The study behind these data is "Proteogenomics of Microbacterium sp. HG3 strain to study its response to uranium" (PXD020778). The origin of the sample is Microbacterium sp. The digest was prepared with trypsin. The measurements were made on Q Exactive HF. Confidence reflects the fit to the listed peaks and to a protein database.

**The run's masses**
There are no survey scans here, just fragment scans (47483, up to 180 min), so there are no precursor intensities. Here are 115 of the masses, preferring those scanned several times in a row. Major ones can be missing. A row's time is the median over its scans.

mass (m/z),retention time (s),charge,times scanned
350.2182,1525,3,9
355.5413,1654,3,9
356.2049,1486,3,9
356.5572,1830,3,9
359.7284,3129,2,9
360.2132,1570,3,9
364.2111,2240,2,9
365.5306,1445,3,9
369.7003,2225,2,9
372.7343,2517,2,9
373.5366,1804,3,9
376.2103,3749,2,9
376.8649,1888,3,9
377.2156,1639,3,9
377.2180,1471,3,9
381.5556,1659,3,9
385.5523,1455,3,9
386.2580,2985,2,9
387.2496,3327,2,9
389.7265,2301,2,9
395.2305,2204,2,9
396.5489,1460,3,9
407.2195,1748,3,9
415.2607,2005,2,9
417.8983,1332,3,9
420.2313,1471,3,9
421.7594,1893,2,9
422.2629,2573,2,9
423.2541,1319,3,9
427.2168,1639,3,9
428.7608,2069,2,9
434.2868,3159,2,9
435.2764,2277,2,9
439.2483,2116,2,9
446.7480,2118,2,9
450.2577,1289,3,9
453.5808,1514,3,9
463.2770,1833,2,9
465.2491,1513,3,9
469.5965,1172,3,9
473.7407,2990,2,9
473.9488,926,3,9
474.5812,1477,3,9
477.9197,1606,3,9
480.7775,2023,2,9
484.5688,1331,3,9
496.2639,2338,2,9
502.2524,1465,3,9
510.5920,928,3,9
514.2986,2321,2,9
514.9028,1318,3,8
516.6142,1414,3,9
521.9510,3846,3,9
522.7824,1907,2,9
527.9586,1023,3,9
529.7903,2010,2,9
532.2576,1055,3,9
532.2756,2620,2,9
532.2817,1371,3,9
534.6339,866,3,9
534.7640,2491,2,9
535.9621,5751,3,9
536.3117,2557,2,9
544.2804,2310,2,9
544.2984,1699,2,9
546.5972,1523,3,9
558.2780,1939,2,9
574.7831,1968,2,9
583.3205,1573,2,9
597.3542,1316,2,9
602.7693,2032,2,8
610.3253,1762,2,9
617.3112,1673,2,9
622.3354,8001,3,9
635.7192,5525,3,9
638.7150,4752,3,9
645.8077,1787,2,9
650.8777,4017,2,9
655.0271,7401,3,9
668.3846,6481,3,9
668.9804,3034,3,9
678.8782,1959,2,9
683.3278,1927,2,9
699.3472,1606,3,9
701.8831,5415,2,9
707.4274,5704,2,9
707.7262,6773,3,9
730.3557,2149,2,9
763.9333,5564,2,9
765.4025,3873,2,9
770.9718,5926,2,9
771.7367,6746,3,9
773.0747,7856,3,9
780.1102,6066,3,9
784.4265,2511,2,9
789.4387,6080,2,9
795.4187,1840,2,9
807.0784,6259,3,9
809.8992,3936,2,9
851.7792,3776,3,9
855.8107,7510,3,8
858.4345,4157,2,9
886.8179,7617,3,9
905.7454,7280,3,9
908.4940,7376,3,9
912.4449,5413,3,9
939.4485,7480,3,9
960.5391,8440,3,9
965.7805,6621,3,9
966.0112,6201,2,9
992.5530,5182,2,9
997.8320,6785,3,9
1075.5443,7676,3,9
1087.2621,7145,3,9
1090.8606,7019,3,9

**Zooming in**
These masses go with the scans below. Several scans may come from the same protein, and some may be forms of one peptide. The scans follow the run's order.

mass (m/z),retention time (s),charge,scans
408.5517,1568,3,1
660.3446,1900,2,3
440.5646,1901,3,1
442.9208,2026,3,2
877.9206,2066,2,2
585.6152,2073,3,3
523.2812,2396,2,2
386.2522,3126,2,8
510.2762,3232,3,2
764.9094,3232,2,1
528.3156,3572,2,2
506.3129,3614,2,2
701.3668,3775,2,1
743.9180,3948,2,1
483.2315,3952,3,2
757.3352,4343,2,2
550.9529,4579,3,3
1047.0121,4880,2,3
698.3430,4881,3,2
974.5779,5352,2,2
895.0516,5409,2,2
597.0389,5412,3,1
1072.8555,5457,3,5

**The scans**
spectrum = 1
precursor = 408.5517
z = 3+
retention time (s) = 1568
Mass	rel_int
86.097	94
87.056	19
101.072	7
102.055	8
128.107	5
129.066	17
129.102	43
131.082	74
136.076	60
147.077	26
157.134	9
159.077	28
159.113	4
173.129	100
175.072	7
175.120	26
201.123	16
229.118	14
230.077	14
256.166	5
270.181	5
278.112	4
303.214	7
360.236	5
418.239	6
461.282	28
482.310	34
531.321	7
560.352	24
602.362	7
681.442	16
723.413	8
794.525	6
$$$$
Call: SALDNYVTGKR
Confidence: firm, 99%
Not ruled out: none
Source protein: HTH cro/C1-type domain-containing protein (MLI01_06390, A0A4Y4B696, Microbacterium maritypicum)
Fragment assignments:
m/z 86.10: imm L/I
m/z 87.06: imm N
m/z 131.08: a2+
m/z 136.08: imm Y
m/z 159.08: b2+
m/z 173.13: int VT-CO
m/z 175.12: y1+
m/z 201.12: int VT
m/z 229.12: int LD
m/z 230.08: int DN
m/z 278.11: int NY
m/z 303.21: y2+
m/z 360.24: y3+
m/z 461.28: y4+
m/z 560.35: y5+
m/z 723.41: y6+

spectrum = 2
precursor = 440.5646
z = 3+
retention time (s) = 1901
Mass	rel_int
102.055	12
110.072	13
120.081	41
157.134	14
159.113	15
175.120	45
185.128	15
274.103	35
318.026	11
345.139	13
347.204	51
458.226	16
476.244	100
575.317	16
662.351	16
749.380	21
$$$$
Call: LASGEISSVEATR
Confidence: firm, 99%
Not ruled out: none
Fragment assignments:
m/z 102.06: imm E
m/z 157.13: a2+
m/z 175.12: y1+
m/z 185.13: b2+
m/z 274.10: int SGE
m/z 345.14: int ASGE
m/z 347.20: y3+
m/z 458.23: b5+
m/z 476.24: y4+
m/z 575.32: y5+
m/z 662.35: y6+
m/z 749.38: y7+

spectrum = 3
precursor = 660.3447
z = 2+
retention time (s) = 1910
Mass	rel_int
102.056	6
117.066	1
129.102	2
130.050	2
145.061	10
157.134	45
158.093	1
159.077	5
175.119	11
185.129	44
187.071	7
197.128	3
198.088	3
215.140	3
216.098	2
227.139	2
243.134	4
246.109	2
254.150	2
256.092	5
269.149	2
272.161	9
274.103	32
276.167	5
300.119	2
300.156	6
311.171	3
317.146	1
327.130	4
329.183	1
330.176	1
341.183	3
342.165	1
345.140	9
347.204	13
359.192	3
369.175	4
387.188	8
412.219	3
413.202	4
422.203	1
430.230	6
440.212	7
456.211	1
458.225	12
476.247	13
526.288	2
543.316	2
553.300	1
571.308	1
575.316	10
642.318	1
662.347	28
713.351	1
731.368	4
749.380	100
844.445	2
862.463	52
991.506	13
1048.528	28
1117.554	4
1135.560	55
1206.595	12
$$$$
The same neutral mass as scan 2, at another charge and at about the same time. The peaks in common include that scan's b2+, b5+, y1+, y3+, y4+, y5+, y6+ and y7+.
Call: LASGEISSVEATR
Confidence: firm, 99%
Not ruled out: none
Fragment assignments:
m/z 102.06: imm E
m/z 117.07: int SG-CO
m/z 145.06: int SG
m/z 157.13: a2+
m/z 158.09: y1-NH3+
m/z 159.08: int AS
m/z 175.12: y1+
m/z 185.13: b2+
m/z 187.07: int GE
m/z 198.09: int ASG-H2O
m/z 215.14: int EI-CO
m/z 216.10: int ASG
m/z 243.13: int EI
m/z 254.15: b3-H2O+
m/z 256.09: int SGE-H2O
m/z 272.16: b3+
m/z 274.10: int SGE
m/z 276.17: y2+
m/z 300.16: int GEI
m/z 311.17: b4-H2O+
m/z 329.18: b4+
m/z 330.18: y3-NH3+
m/z 345.14: int ASGE
m/z 347.20: y3+
m/z 387.19: int SGEI
m/z 430.23: a5+
m/z 440.21: b5-H2O+
m/z 458.23: b5+
m/z 476.25: y4+
m/z 543.32: a6+
m/z 553.30: b6-H2O+
m/z 571.31: b6+
m/z 575.32: y5+
m/z 662.35: y6+
m/z 731.37: y7-H2O+
m/z 749.38: y7+
m/z 844.45: b9+
m/z 862.46: y8+
m/z 991.51: y9+
m/z 1048.53: y10+
m/z 1117.55: y11-H2O+
m/z 1135.56: y11+
m/z 1206.60: y12+

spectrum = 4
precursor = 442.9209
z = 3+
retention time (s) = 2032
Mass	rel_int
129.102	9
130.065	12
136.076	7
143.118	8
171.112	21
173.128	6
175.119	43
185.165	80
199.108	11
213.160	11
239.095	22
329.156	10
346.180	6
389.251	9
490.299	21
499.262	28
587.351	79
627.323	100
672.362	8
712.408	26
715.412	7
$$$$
Call: RLNDAGIPTTLR
Confidence: firm, 99%
Not ruled out: none
Source protein: Probable dual-specificity RNA methyltransferase RlmN (rlmN, A0A4Y4BAH4, Microbacterium maritypicum)
Fragment assignments:
m/z 143.12: int GI-CO
m/z 171.11: int GI
m/z 175.12: y1+
m/z 199.11: int PT
m/z 389.25: y3+
m/z 490.30: y4+
m/z 499.26: b4+
m/z 587.35: y5+
m/z 627.32: b6+

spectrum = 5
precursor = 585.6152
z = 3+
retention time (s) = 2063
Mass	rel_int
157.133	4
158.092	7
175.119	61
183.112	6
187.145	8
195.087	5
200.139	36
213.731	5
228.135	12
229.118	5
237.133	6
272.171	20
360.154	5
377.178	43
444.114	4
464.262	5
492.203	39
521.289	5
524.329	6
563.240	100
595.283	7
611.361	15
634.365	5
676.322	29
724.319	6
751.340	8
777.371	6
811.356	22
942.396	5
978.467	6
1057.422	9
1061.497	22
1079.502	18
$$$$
Call: NIVHGINDDTIADSDR
Confidence: firm, 99%
Not ruled out: none
Source protein: Glyceraldehyde-3-phosphate dehydrogenase (NMQ05_12475, A0ACD4B3L6, Microbacterium maritypicum)
Fragment assignments:
m/z 158.09: y1-NH3+
m/z 175.12: y1+
m/z 195.09: int HG
m/z 200.14: a2+
m/z 228.14: b2+
m/z 237.13: int VH
m/z 360.15: y3-NH3+
m/z 377.18: y3+
m/z 464.26: b4+
m/z 492.20: y4+
m/z 521.29: b5+
m/z 563.24: y5+
m/z 634.37: b6+
m/z 676.32: y6+
m/z 777.37: y7+
m/z 978.47: b9+
m/z 1061.50: b10-H2O+
m/z 1079.50: b10+

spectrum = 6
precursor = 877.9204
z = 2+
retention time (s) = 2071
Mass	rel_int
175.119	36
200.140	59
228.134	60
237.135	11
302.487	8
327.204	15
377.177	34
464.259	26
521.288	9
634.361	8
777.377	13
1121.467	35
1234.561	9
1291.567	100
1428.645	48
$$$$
The same neutral mass as scan 5, in a different charge state and at about the same time. The peaks in common include scan 5's b2+, b4+, b5+, b6+, y1+, y3+ and y7+.
Call: NIVHGINDDTIADSDR
Confidence: firm, 99%
Not ruled out: none
Source protein: Glyceraldehyde-3-phosphate dehydrogenase (NMQ05_12475, A0ACD4B3L6, Microbacterium maritypicum)
Fragment assignments:
m/z 175.12: y1+
m/z 200.14: a2+
m/z 228.13: b2+
m/z 237.14: int VH
m/z 327.20: b3+
m/z 377.18: y3+
m/z 464.26: b4+
m/z 521.29: b5+
m/z 634.36: b6+
m/z 777.38: y7+
m/z 1121.47: y10+
m/z 1234.56: y11+
m/z 1291.57: y12+
m/z 1428.65: y13+

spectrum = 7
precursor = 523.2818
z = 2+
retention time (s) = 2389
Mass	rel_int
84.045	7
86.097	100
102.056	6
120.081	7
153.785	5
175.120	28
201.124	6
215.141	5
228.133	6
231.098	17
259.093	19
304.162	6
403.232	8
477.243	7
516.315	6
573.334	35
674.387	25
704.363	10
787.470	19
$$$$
Call: EELTGIVER
Confidence: firm, 99%
Not ruled out: none
Fragment assignments:
m/z 84.05: imm E-H2O
m/z 86.10: imm L/I
m/z 102.06: a1+
m/z 175.12: y1+
m/z 215.14: int LT
m/z 231.10: a2+
m/z 259.09: b2+
m/z 304.16: y2+
m/z 403.23: y3+
m/z 516.32: y4+
m/z 573.33: y5+
m/z 674.39: y6+
m/z 787.47: y7+

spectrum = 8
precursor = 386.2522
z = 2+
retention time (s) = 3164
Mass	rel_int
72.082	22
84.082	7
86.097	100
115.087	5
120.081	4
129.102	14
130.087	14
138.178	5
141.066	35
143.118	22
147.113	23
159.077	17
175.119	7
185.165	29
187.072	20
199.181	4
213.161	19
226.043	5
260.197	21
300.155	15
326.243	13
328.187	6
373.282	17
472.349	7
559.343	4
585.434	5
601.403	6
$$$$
Call: ADLVLLK
Confidence: firm, 98%
Not ruled out: none
Source protein: Amidohydrolase (DC432_06995, A0A2T7WPU1, Microbacterium testaceum)
Fragment assignments:
m/z 72.08: imm V
m/z 84.08: imm K-NH3
m/z 86.10: imm L/I
m/z 129.10: y1-H2O+
m/z 130.09: y1-NH3+
m/z 147.11: y1+
m/z 159.08: a2+
m/z 185.17: int LV-CO
m/z 187.07: b2+
m/z 213.16: int LV
m/z 260.20: y2+
m/z 300.16: b3+
m/z 326.24: int LVL
m/z 328.19: int DLV
m/z 373.28: y3+
m/z 472.35: y4+
m/z 585.43: y5+

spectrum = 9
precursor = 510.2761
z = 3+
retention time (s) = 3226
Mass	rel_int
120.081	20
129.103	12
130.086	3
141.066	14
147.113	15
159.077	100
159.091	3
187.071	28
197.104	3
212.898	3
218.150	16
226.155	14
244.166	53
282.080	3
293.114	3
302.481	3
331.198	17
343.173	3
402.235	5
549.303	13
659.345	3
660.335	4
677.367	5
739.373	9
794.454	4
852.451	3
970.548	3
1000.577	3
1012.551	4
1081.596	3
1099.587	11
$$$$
Call: DAEGRPLLQFASPK
Confidence: firm, 99%
Not ruled out: none
Source protein: Probable dual-specificity RNA methyltransferase RlmN (rlmN, A0A4Y4BAH4, Microbacterium maritypicum)
Fragment assignments:
m/z 120.08: imm F
m/z 129.10: y1-H2O+
m/z 130.09: y1-NH3+
m/z 147.11: y1+
m/z 159.08: a2+
m/z 187.07: b2+
m/z 226.16: y2-H2O+
m/z 244.17: y2+
m/z 331.20: y3+
m/z 343.17: int EGR
m/z 402.24: y4+
m/z 549.30: y5+
m/z 659.35: y6-H2O+
m/z 660.34: y6-NH3+
m/z 677.37: y6+
m/z 739.37: b7+
m/z 852.45: b8+
m/z 1000.58: y9+

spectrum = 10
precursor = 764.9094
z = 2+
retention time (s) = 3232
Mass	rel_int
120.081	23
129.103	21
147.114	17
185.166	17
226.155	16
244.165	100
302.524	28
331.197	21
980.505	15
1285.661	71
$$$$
The same neutral mass as scan 9, in a different charge state and at about the same time. Shared peaks include scan 9's y1+, y2+ and y3+.
Call: DAEGRPLLQFASPK
Confidence: good, 90%
Not ruled out: none
Source protein: Probable dual-specificity RNA methyltransferase RlmN (rlmN, A0A4Y4BAH4, Microbacterium maritypicum)
Fragment assignments:
m/z 120.08: imm F
m/z 129.10: y1-H2O+
m/z 147.11: y1+
m/z 226.16: y2-H2O+
m/z 244.17: y2+
m/z 331.20: y3+
m/z 980.51: b9+
m/z 1285.66: b12+

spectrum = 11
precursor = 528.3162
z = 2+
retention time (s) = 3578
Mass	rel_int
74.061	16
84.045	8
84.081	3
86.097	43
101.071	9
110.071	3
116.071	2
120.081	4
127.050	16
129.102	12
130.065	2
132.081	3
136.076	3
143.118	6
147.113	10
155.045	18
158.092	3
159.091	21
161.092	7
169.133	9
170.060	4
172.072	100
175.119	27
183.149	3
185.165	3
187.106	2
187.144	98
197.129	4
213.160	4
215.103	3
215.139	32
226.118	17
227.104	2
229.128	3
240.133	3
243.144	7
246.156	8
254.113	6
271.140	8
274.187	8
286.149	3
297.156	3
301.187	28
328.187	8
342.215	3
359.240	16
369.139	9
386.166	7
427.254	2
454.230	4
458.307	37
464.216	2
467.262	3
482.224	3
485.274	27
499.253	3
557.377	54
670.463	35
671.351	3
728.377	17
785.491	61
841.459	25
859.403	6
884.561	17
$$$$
Call: GNVDLVVLAR
Confidence: firm, 99%
Not ruled out: none
Source protein: Formyltetrahydrofolate deformylase (purU, A0ACD4B4R7, Microbacterium maritypicum)
Fragment assignments:
m/z 86.10: imm L/I
m/z 155.05: b2-NH3+
m/z 158.09: y1-NH3+
m/z 172.07: b2+
m/z 175.12: y1+
m/z 185.17: int LV-CO
m/z 187.11: int VD-CO
m/z 213.16: int LV
m/z 215.10: int VD
m/z 229.13: y2-NH3+
m/z 243.14: a3+
m/z 246.16: y2+
m/z 254.11: b3-NH3+
m/z 271.14: b3+
m/z 328.19: int VDL
m/z 342.22: y3-NH3+
m/z 359.24: y3+
m/z 369.14: b4-NH3+
m/z 386.17: b4+
m/z 427.25: int VDLV
m/z 458.31: y4+
m/z 482.22: b5-NH3+
m/z 499.25: b5+
m/z 557.38: y5+
m/z 670.46: y6+
m/z 785.49: y7+
m/z 884.56: y8+
Likely interfering peptide: TIIGWPSPGK (2+, m/z 528.30): y1+ 147.11, b2+ 215.14, y3+ 301.19, y5+ 485.27, y6+ 671.35, y7+ 728.38, y8+ 841.46

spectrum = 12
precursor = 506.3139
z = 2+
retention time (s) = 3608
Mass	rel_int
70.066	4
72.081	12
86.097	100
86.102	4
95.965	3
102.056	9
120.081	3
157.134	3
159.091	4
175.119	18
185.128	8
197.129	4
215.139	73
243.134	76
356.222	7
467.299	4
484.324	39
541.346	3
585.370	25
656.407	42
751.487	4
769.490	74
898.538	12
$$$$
Call: LELATPVLR
Confidence: firm, 99%
Not ruled out: none
Source protein: Aminopeptidase P family protein (F6W70_16780, A0AAD3X220, Microbacterium maritypicum)
Fragment assignments:
m/z 70.07: imm P
m/z 72.08: imm V
m/z 86.10: imm L/I
m/z 102.06: imm E
m/z 157.13: int LA-CO
m/z 175.12: y1+
m/z 185.13: int LA
m/z 197.13: int PV
m/z 215.14: a2+
m/z 243.13: b2+
m/z 356.22: b3+
m/z 467.30: y4-NH3+
m/z 484.32: y4+
m/z 585.37: y5+
m/z 656.41: y6+
m/z 751.49: y7-H2O+
m/z 769.49: y7+
m/z 898.54: y8+

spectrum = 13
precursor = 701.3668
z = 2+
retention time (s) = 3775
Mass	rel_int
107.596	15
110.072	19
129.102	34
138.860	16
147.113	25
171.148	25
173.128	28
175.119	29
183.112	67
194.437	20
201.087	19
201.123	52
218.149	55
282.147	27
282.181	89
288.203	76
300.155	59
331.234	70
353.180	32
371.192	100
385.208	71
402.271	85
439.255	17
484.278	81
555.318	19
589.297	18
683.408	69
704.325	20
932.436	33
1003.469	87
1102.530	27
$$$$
Call: VTVVADLDADDIR
Confidence: firm, 99%
Not ruled out: none
Source protein: GntR family transcriptional regulator (F6W70_01625, A0AAD3X2S1, Microbacterium maritypicum)
Fragment assignments:
m/z 173.13: a2+
m/z 175.12: y1+
m/z 183.11: b2-H2O+
m/z 201.12: b2+
m/z 282.18: b3-H2O+
m/z 288.20: y2+
m/z 300.16: int ADL
m/z 385.21: int VVAD
m/z 589.30: y5+
m/z 704.33: y6+
m/z 932.44: y8+
m/z 1003.47: y9+
m/z 1102.53: y10+

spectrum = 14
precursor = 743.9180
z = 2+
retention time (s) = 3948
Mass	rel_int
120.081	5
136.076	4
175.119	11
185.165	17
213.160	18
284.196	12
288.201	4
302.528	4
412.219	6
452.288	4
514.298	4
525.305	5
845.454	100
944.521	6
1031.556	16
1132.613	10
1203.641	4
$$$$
Call: VLAATSVPYAPELR
Confidence: firm, 99%
Not ruled out: none
Source protein: Anhydro-N-acetylmuramic acid kinase (anmK, A0AAJ6AQ30, Microbacterium maritypicum)
Fragment assignments:
m/z 136.08: imm Y
m/z 175.12: y1+
m/z 185.17: a2+
m/z 213.16: b2+
m/z 284.20: b3+
m/z 288.20: y2+
m/z 514.30: y4+
m/z 525.31: b6-H2O+
m/z 845.45: y7+
m/z 944.52: y8+
m/z 1031.56: y9+
m/z 1132.61: y10+
m/z 1203.64: y11+

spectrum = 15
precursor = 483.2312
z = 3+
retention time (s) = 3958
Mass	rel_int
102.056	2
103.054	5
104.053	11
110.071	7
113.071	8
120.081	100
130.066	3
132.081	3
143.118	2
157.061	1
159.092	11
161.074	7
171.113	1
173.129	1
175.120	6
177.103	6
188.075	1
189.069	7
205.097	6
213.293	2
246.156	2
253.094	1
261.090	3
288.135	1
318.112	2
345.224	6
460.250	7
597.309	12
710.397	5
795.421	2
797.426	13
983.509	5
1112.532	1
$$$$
Call: FGMEWSLHDVAR
Confidence: firm, 99%
Not ruled out: none
Source protein: Formyltetrahydrofolate deformylase (purU, A0ACD4B4R7, Microbacterium maritypicum)
Fragment assignments:
m/z 102.06: imm E
m/z 104.05: imm M
m/z 110.07: imm H
m/z 120.08: imm F
m/z 143.12: int VA-CO
m/z 159.09: imm W
m/z 161.07: int GM-CO
m/z 171.11: int VA
m/z 175.12: y1+
m/z 177.10: a2+
m/z 189.07: int GM
m/z 205.10: b2+
m/z 246.16: y2+
m/z 253.09: int HD
m/z 261.09: int ME
m/z 318.11: int GME
m/z 345.22: y3+
m/z 460.25: y4+
m/z 597.31: y5+
m/z 710.40: y6+
m/z 797.43: y7+
m/z 983.51: y8+

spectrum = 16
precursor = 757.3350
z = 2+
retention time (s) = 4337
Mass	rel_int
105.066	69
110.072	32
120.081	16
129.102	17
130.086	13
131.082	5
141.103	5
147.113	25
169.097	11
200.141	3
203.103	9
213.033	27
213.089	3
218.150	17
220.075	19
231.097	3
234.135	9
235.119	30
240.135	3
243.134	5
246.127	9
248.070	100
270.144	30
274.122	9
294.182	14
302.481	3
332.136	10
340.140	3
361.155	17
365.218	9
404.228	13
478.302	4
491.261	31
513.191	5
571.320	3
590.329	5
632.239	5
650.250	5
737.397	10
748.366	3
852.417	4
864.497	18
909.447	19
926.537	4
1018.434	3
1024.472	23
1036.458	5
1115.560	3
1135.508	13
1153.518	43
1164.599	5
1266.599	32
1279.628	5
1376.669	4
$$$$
Call: SC(cam)IEDGDFVSWAK
Confidence: firm, 99%
Not ruled out: none
Fragment assignments:
m/z 120.08: imm F
m/z 129.10: y1-H2O+
m/z 130.09: y1-NH3+
m/z 147.11: y1+
m/z 200.14: y2-H2O+
m/z 218.15: y2+
m/z 220.08: a2+
m/z 243.13: int IE
m/z 246.13: int C(cam)I-CO
m/z 248.07: b2+
m/z 274.12: int C(cam)I
m/z 361.16: b3+
m/z 404.23: y3+
m/z 491.26: y4+
m/z 590.33: y5+
m/z 737.40: y6+
m/z 852.42: y7+
m/z 909.45: y8+
m/z 1024.47: y9+
m/z 1135.51: y10-H2O+
m/z 1153.52: y10+
m/z 1266.60: y11+
Likely interfering peptide: HPDANDPFAALAFK (2+, m/z 757.37): b2+ 235.12, y2+ 294.18, y3+ 365.22, y4+ 478.30, b6+ 650.25, y8+ 864.50, y11+ 1164.60, y12+ 1279.63

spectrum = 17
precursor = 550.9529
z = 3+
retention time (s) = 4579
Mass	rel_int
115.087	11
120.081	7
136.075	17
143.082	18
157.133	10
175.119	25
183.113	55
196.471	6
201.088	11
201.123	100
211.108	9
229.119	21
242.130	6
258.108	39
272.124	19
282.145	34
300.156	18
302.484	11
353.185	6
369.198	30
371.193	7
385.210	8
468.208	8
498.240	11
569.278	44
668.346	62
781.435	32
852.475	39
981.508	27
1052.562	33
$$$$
Call: EVAADIAEAIVAEGHR
Confidence: firm, 99%
Not ruled out: none
Source protein: Aminopeptidase P family protein (F6W70_16780, A0AAD3X220, Microbacterium maritypicum)
Fragment assignments:
m/z 115.09: int AA-CO
m/z 143.08: int AA
m/z 175.12: y1+
m/z 201.09: int AE
m/z 201.12: a2+
m/z 211.11: b2-H2O+
m/z 229.12: b2+
m/z 258.11: int AAD
m/z 272.12: int AEA
m/z 282.15: b3-H2O+
m/z 300.16: b3+
m/z 353.19: b4-H2O+
m/z 369.20: y3+
m/z 371.19: b4+
m/z 385.21: int IAEA
m/z 468.21: b5-H2O+
m/z 498.24: y4+
m/z 569.28: y5+
m/z 668.35: y6+
m/z 781.44: y7+
m/z 852.48: y8+
m/z 981.51: y9+
m/z 1052.56: y10+

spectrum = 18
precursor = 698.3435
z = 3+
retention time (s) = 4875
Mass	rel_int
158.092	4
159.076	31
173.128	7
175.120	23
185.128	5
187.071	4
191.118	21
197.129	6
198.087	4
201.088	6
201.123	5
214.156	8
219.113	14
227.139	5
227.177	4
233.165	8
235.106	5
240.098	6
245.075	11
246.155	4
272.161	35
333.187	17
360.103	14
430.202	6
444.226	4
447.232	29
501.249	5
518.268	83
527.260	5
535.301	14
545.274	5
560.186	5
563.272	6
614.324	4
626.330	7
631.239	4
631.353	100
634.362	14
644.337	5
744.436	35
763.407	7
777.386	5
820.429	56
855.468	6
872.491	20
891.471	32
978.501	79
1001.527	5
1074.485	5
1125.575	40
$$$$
Call: FAGSVTVDEDAEQIIANGTR
Confidence: firm, 99%
Not ruled out: none
Source protein: Glyceraldehyde-3-phosphate dehydrogenase (NMQ05_12475, A0ACD4B3L6, Microbacterium maritypicum)
Fragment assignments:
m/z 158.09: y1-NH3+
m/z 173.13: int VT-CO
m/z 175.12: y1+
m/z 185.13: int IA
m/z 187.07: int DA
m/z 191.12: a2+
m/z 201.09: int AE
m/z 201.12: int VT
m/z 219.11: b2+
m/z 227.18: int II
m/z 245.08: int DE
m/z 333.19: y3+
m/z 360.10: int DED
m/z 430.20: y4-NH3+
m/z 444.23: b5-H2O+
m/z 447.23: y4+
m/z 501.25: y5-NH3+
m/z 518.27: y5+
m/z 545.27: b6-H2O+
m/z 563.27: b6+
m/z 614.32: y6-NH3+
m/z 631.35: y6+
m/z 644.34: b7-H2O+
m/z 744.44: y7+
m/z 777.39: b8+
m/z 855.47: y8-NH3+
m/z 872.49: y8+
m/z 1001.53: y9+
m/z 1074.49: b11-H2O+
Likely interfering peptide: SALFSAGEVAAFAR (2+, m/z 698.86): b2+ 159.08, y2+ 246.16, b3+ 272.16, y5+ 535.30, y7+ 763.41, y8+ 820.43, y9+ 891.47, y10+ 978.50, y11+ 1125.58

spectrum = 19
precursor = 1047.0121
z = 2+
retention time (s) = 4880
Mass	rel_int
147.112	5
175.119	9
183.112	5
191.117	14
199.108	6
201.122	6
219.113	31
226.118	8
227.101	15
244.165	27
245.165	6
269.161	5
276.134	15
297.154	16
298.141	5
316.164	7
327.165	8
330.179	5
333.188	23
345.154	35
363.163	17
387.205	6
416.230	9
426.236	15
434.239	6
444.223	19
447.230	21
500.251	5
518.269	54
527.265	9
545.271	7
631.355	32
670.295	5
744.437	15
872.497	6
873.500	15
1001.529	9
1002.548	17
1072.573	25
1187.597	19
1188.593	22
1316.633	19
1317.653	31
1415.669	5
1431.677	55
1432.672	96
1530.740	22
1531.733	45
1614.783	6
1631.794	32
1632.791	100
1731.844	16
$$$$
Same neutral mass as scan 18, in a different charge state and at about the same time. Recurring here: that scan's y1+, y3+, y4+, y5+, y6+, y7+, y8+ and y9+.
Call: FAGSVTVDEDAEQIIANGTR
Confidence: firm, 99%
Not ruled out: none
Source protein: Glyceraldehyde-3-phosphate dehydrogenase (NMQ05_12475, A0ACD4B3L6, Microbacterium maritypicum)
Fragment assignments:
m/z 175.12: y1+
m/z 183.11: int VT-H2O
m/z 191.12: a2+
m/z 201.12: int VT
m/z 219.11: b2+
m/z 276.13: b3+
m/z 316.16: y3-NH3+
m/z 333.19: y3+
m/z 345.15: b4-H2O+
m/z 363.16: b4+
m/z 444.22: b5-H2O+
m/z 447.23: y4+
m/z 500.25: y5-H2O+
m/z 518.27: y5+
m/z 545.27: b6-H2O+
m/z 631.36: y6+
m/z 744.44: y7+
m/z 872.50: y8+
m/z 1001.53: y9+
m/z 1072.57: y10+
m/z 1187.60: y11+
m/z 1188.59: y11+ M+1
m/z 1316.63: y12+
m/z 1431.68: y13+
m/z 1432.67: y13+ M+1
m/z 1530.74: y14+
m/z 1614.78: y15-NH3+
m/z 1631.79: y15+

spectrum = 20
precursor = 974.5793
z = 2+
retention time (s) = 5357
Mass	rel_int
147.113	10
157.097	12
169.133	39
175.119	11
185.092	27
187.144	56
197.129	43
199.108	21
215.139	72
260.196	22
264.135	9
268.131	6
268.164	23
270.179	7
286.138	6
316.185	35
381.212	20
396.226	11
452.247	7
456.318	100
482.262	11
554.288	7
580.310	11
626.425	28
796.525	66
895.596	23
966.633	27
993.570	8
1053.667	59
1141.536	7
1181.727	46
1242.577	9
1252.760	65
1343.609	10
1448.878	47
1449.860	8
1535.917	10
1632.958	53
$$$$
Call: TLTPSPVAQSAVGLGLPVIK
Confidence: firm, 99%
Not ruled out: none
Fragment assignments:
m/z 147.11: y1+
m/z 157.10: int VG
m/z 185.09: int PS
m/z 187.14: a2+
m/z 197.13: b2-H2O+
m/z 199.11: int TP
m/z 215.14: b2+
m/z 260.20: y2+
m/z 268.13: int TPS-H2O
m/z 268.16: int PVA
m/z 270.18: int VGL
m/z 286.14: int TPS
m/z 316.19: b3+
m/z 381.21: int PSPV
m/z 396.23: int PVAQ
m/z 452.25: int PSPVA
m/z 456.32: y4+
m/z 482.26: b5-H2O+
m/z 580.31: int PSPVAQ
m/z 626.43: y6+
m/z 796.53: y8+
m/z 895.60: y9+
m/z 966.63: y10+
m/z 1053.67: y11+
m/z 1181.73: y12+
m/z 1252.76: y13+
m/z 1448.88: y15+
m/z 1535.92: y16+
m/z 1632.96: y17+

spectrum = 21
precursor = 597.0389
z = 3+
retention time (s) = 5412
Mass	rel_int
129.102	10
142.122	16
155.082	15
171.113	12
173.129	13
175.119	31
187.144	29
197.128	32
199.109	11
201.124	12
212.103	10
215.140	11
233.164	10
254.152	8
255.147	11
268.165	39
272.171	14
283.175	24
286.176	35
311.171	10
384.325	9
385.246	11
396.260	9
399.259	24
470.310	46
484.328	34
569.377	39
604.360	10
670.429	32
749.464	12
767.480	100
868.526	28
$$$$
Call: LTALVIGPGVTPTVVVPR
Confidence: fair, 75%
Not ruled out: LTALVLGPGVTPTVVVPR (speculative, 25%)
Source protein: Aminopeptidase P family protein (F6W70_16780, A0AAD3X220, Microbacterium maritypicum)
Fragment assignments, taking the likeliest candidate:
m/z 155.08: int GP
m/z 171.11: int IG
m/z 173.13: int VT-CO
m/z 175.12: y1+
m/z 187.14: a2+
m/z 197.13: b2-H2O+
m/z 199.11: int TP
m/z 201.12: int VT
m/z 212.10: int GPG
m/z 215.14: b2+
m/z 254.15: int PGV
m/z 255.15: y2-NH3+
m/z 268.17: b3-H2O+
m/z 272.17: y2+
m/z 286.18: b3+
m/z 311.17: int GPGV
m/z 385.25: int TALV
m/z 399.26: b4+
m/z 470.31: y4+
m/z 569.38: y5+
m/z 670.43: y6+
m/z 749.46: y7-H2O+
m/z 767.48: y7+
m/z 868.53: y8+

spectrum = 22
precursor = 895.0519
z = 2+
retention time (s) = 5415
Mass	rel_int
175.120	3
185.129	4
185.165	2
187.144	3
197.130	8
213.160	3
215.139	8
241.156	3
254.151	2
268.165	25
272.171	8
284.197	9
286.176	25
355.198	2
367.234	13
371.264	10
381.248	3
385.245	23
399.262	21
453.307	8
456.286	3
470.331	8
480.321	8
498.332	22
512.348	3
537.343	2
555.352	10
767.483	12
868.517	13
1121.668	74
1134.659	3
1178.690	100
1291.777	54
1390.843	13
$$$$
Call: LTALVIGPGVTPTVVVPR
Confidence: fair, 75%
Not ruled out: LTALVLGPGVTPTVVVPR (speculative, 25%)
Source protein: Aminopeptidase P family protein (F6W70_16780, A0AAD3X220, Microbacterium maritypicum)
Fragment assignments, taking the likeliest candidate:
m/z 175.12: y1+
m/z 185.13: int AL
m/z 185.17: int LV-CO
m/z 187.14: a2+
m/z 197.13: b2-H2O+
m/z 213.16: int LV
m/z 215.14: b2+
m/z 254.15: int PGV
m/z 268.17: b3-H2O+
m/z 272.17: y2+
m/z 284.20: int ALV
m/z 286.18: b3+
m/z 355.20: int PGVT
m/z 367.23: int VIGP
m/z 371.26: a4+
m/z 381.25: b4-H2O+
m/z 385.25: int TALV
m/z 399.26: b4+
m/z 480.32: b5-H2O+
m/z 498.33: b5+
m/z 767.48: y7+
m/z 868.52: y8+
m/z 1121.67: y11+
m/z 1178.69: y12+
m/z 1291.78: y13+
m/z 1390.84: y14+

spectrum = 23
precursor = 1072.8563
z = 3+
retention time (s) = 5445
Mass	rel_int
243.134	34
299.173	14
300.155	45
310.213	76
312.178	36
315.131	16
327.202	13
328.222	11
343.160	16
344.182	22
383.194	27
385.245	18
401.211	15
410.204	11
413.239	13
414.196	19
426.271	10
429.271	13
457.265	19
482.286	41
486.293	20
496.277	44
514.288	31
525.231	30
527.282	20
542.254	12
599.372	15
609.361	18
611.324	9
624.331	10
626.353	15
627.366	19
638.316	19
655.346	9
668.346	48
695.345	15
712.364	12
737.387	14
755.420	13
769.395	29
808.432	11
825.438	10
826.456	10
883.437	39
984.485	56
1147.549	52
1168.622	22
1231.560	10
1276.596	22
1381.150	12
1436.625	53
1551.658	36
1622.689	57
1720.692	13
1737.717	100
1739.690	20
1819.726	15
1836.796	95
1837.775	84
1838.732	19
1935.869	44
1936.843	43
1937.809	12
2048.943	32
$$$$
Call: ITLEGLQAENVLVVDADC(cam)EYTNTGEGLHR
Confidence: firm, 99%
Not ruled out: none
Fragment assignments:
m/z 243.13: int LE
m/z 299.17: int GLQ
m/z 300.16: int LEG
m/z 310.21: b3-H2O+
m/z 312.18: y2+
m/z 315.13: int AEN
m/z 327.20: int NVL
m/z 328.22: b3+
m/z 343.16: int ENV
m/z 344.18: int TLE
m/z 413.24: int LEGL
m/z 414.20: int AENV
m/z 426.27: int NVLV
m/z 429.27: a4+
m/z 457.27: b4+
m/z 482.29: y4+
m/z 486.29: a5+
m/z 496.28: b5-H2O+
m/z 514.29: b5+
m/z 599.37: a6+
m/z 609.36: b6-H2O+
m/z 611.32: y5+
m/z 627.37: b6+
m/z 668.35: y6+
m/z 755.42: b7+
m/z 769.40: y7+
m/z 826.46: b8+
m/z 883.44: y8+
m/z 984.49: y9+
m/z 1147.55: y10+
m/z 1168.62: b11+
m/z 1231.56: y22++
m/z 1276.60: y11+
m/z 1436.63: y12+
m/z 1551.66: y13+
m/z 1622.69: y14+
m/z 1720.69: y15-NH3+
m/z 1737.72: y15+
m/z 1819.73: y16-NH3+
m/z 1836.80: y16+
m/z 1935.87: y17+
m/z 2048.94: y18+

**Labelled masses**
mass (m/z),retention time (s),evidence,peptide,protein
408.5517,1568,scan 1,SALDNYVTGKR,HTH cro/C1-type domain-containing protein (A0A4Y4B696)
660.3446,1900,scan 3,LASGEISSVEATR,-
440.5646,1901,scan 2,LASGEISSVEATR,-
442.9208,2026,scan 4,RLNDAGIPTTLR,rlmN
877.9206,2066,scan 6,NIVHGINDDTIADSDR,Glyceraldehyde-3-phosphate dehydrogenase (A0ACD4B3L6)
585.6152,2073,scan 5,NIVHGINDDTIADSDR,Glyceraldehyde-3-phosphate dehydrogenase (A0ACD4B3L6)
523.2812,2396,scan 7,EELTGIVER,-
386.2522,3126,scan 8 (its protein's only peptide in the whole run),ADLVLLK,Amidohydrolase (A0A2T7WPU1) (rests on one peptide)
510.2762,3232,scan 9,DAEGRPLLQFASPK,rlmN
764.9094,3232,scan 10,DAEGRPLLQFASPK,rlmN
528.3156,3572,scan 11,GNVDLVVLAR,purU
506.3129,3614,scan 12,LELATPVLR,Aminopeptidase P family protein (A0AAD3X220)
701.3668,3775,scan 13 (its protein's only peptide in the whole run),VTVVADLDADDIR,GntR family transcriptional regulator (A0AAD3X2S1) (rests on one peptide)
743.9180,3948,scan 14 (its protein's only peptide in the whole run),VLAATSVPYAPELR,anmK (rests on one peptide)
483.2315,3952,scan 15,FGMEWSLHDVAR,purU
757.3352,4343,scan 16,SC(cam)IEDGDFVSWAK,-
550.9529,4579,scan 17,EVAADIAEAIVAEGHR,Aminopeptidase P family protein (A0AAD3X220)
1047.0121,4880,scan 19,FAGSVTVDEDAEQIIANGTR,Glyceraldehyde-3-phosphate dehydrogenase (A0ACD4B3L6)
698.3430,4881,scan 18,FAGSVTVDEDAEQIIANGTR,Glyceraldehyde-3-phosphate dehydrogenase (A0ACD4B3L6)
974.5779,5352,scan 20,TLTPSPVAQSAVGLGLPVIK,-
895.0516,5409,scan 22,LTALVIGPGVTPTVVVPR (I or L uncertain),Aminopeptidase P family protein (A0AAD3X220)
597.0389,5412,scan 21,LTALVIGPGVTPTVVVPR (I or L uncertain),Aminopeptidase P family protein (A0AAD3X220)
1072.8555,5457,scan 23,ITLEGLQAENVLVVDADC(cam)EYTNTGEGLHR,-

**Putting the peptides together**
- Scans 4, 9 and 10: 2 peptides of Probable dual-specificity RNA methyltransferase RlmN (rlmN, A0A4Y4BAH4, Microbacterium maritypicum). These scans cover residues 48-61 and 394-405 of its 433 residues.
- Scans 5, 6, 18 and 19: 2 peptides of Glyceraldehyde-3-phosphate dehydrogenase (NMQ05_12475, A0ACD4B3L6, Microbacterium maritypicum). These scans cover residues 183-202 and 263-278 of its 482 residues.
- Scans 11 and 15: 2 peptides of Formyltetrahydrofolate deformylase (purU, A0ACD4B4R7, Microbacterium maritypicum). These scans cover residues 78-89 and 162-171 of its 283 residues.
- Scans 12, 17, 21 and 22: 3 peptides of Aminopeptidase P family protein (F6W70_16780, A0AAD3X220, Microbacterium maritypicum). These scans cover residues 52-69, 132-140 and 180-195 of its 374 residues.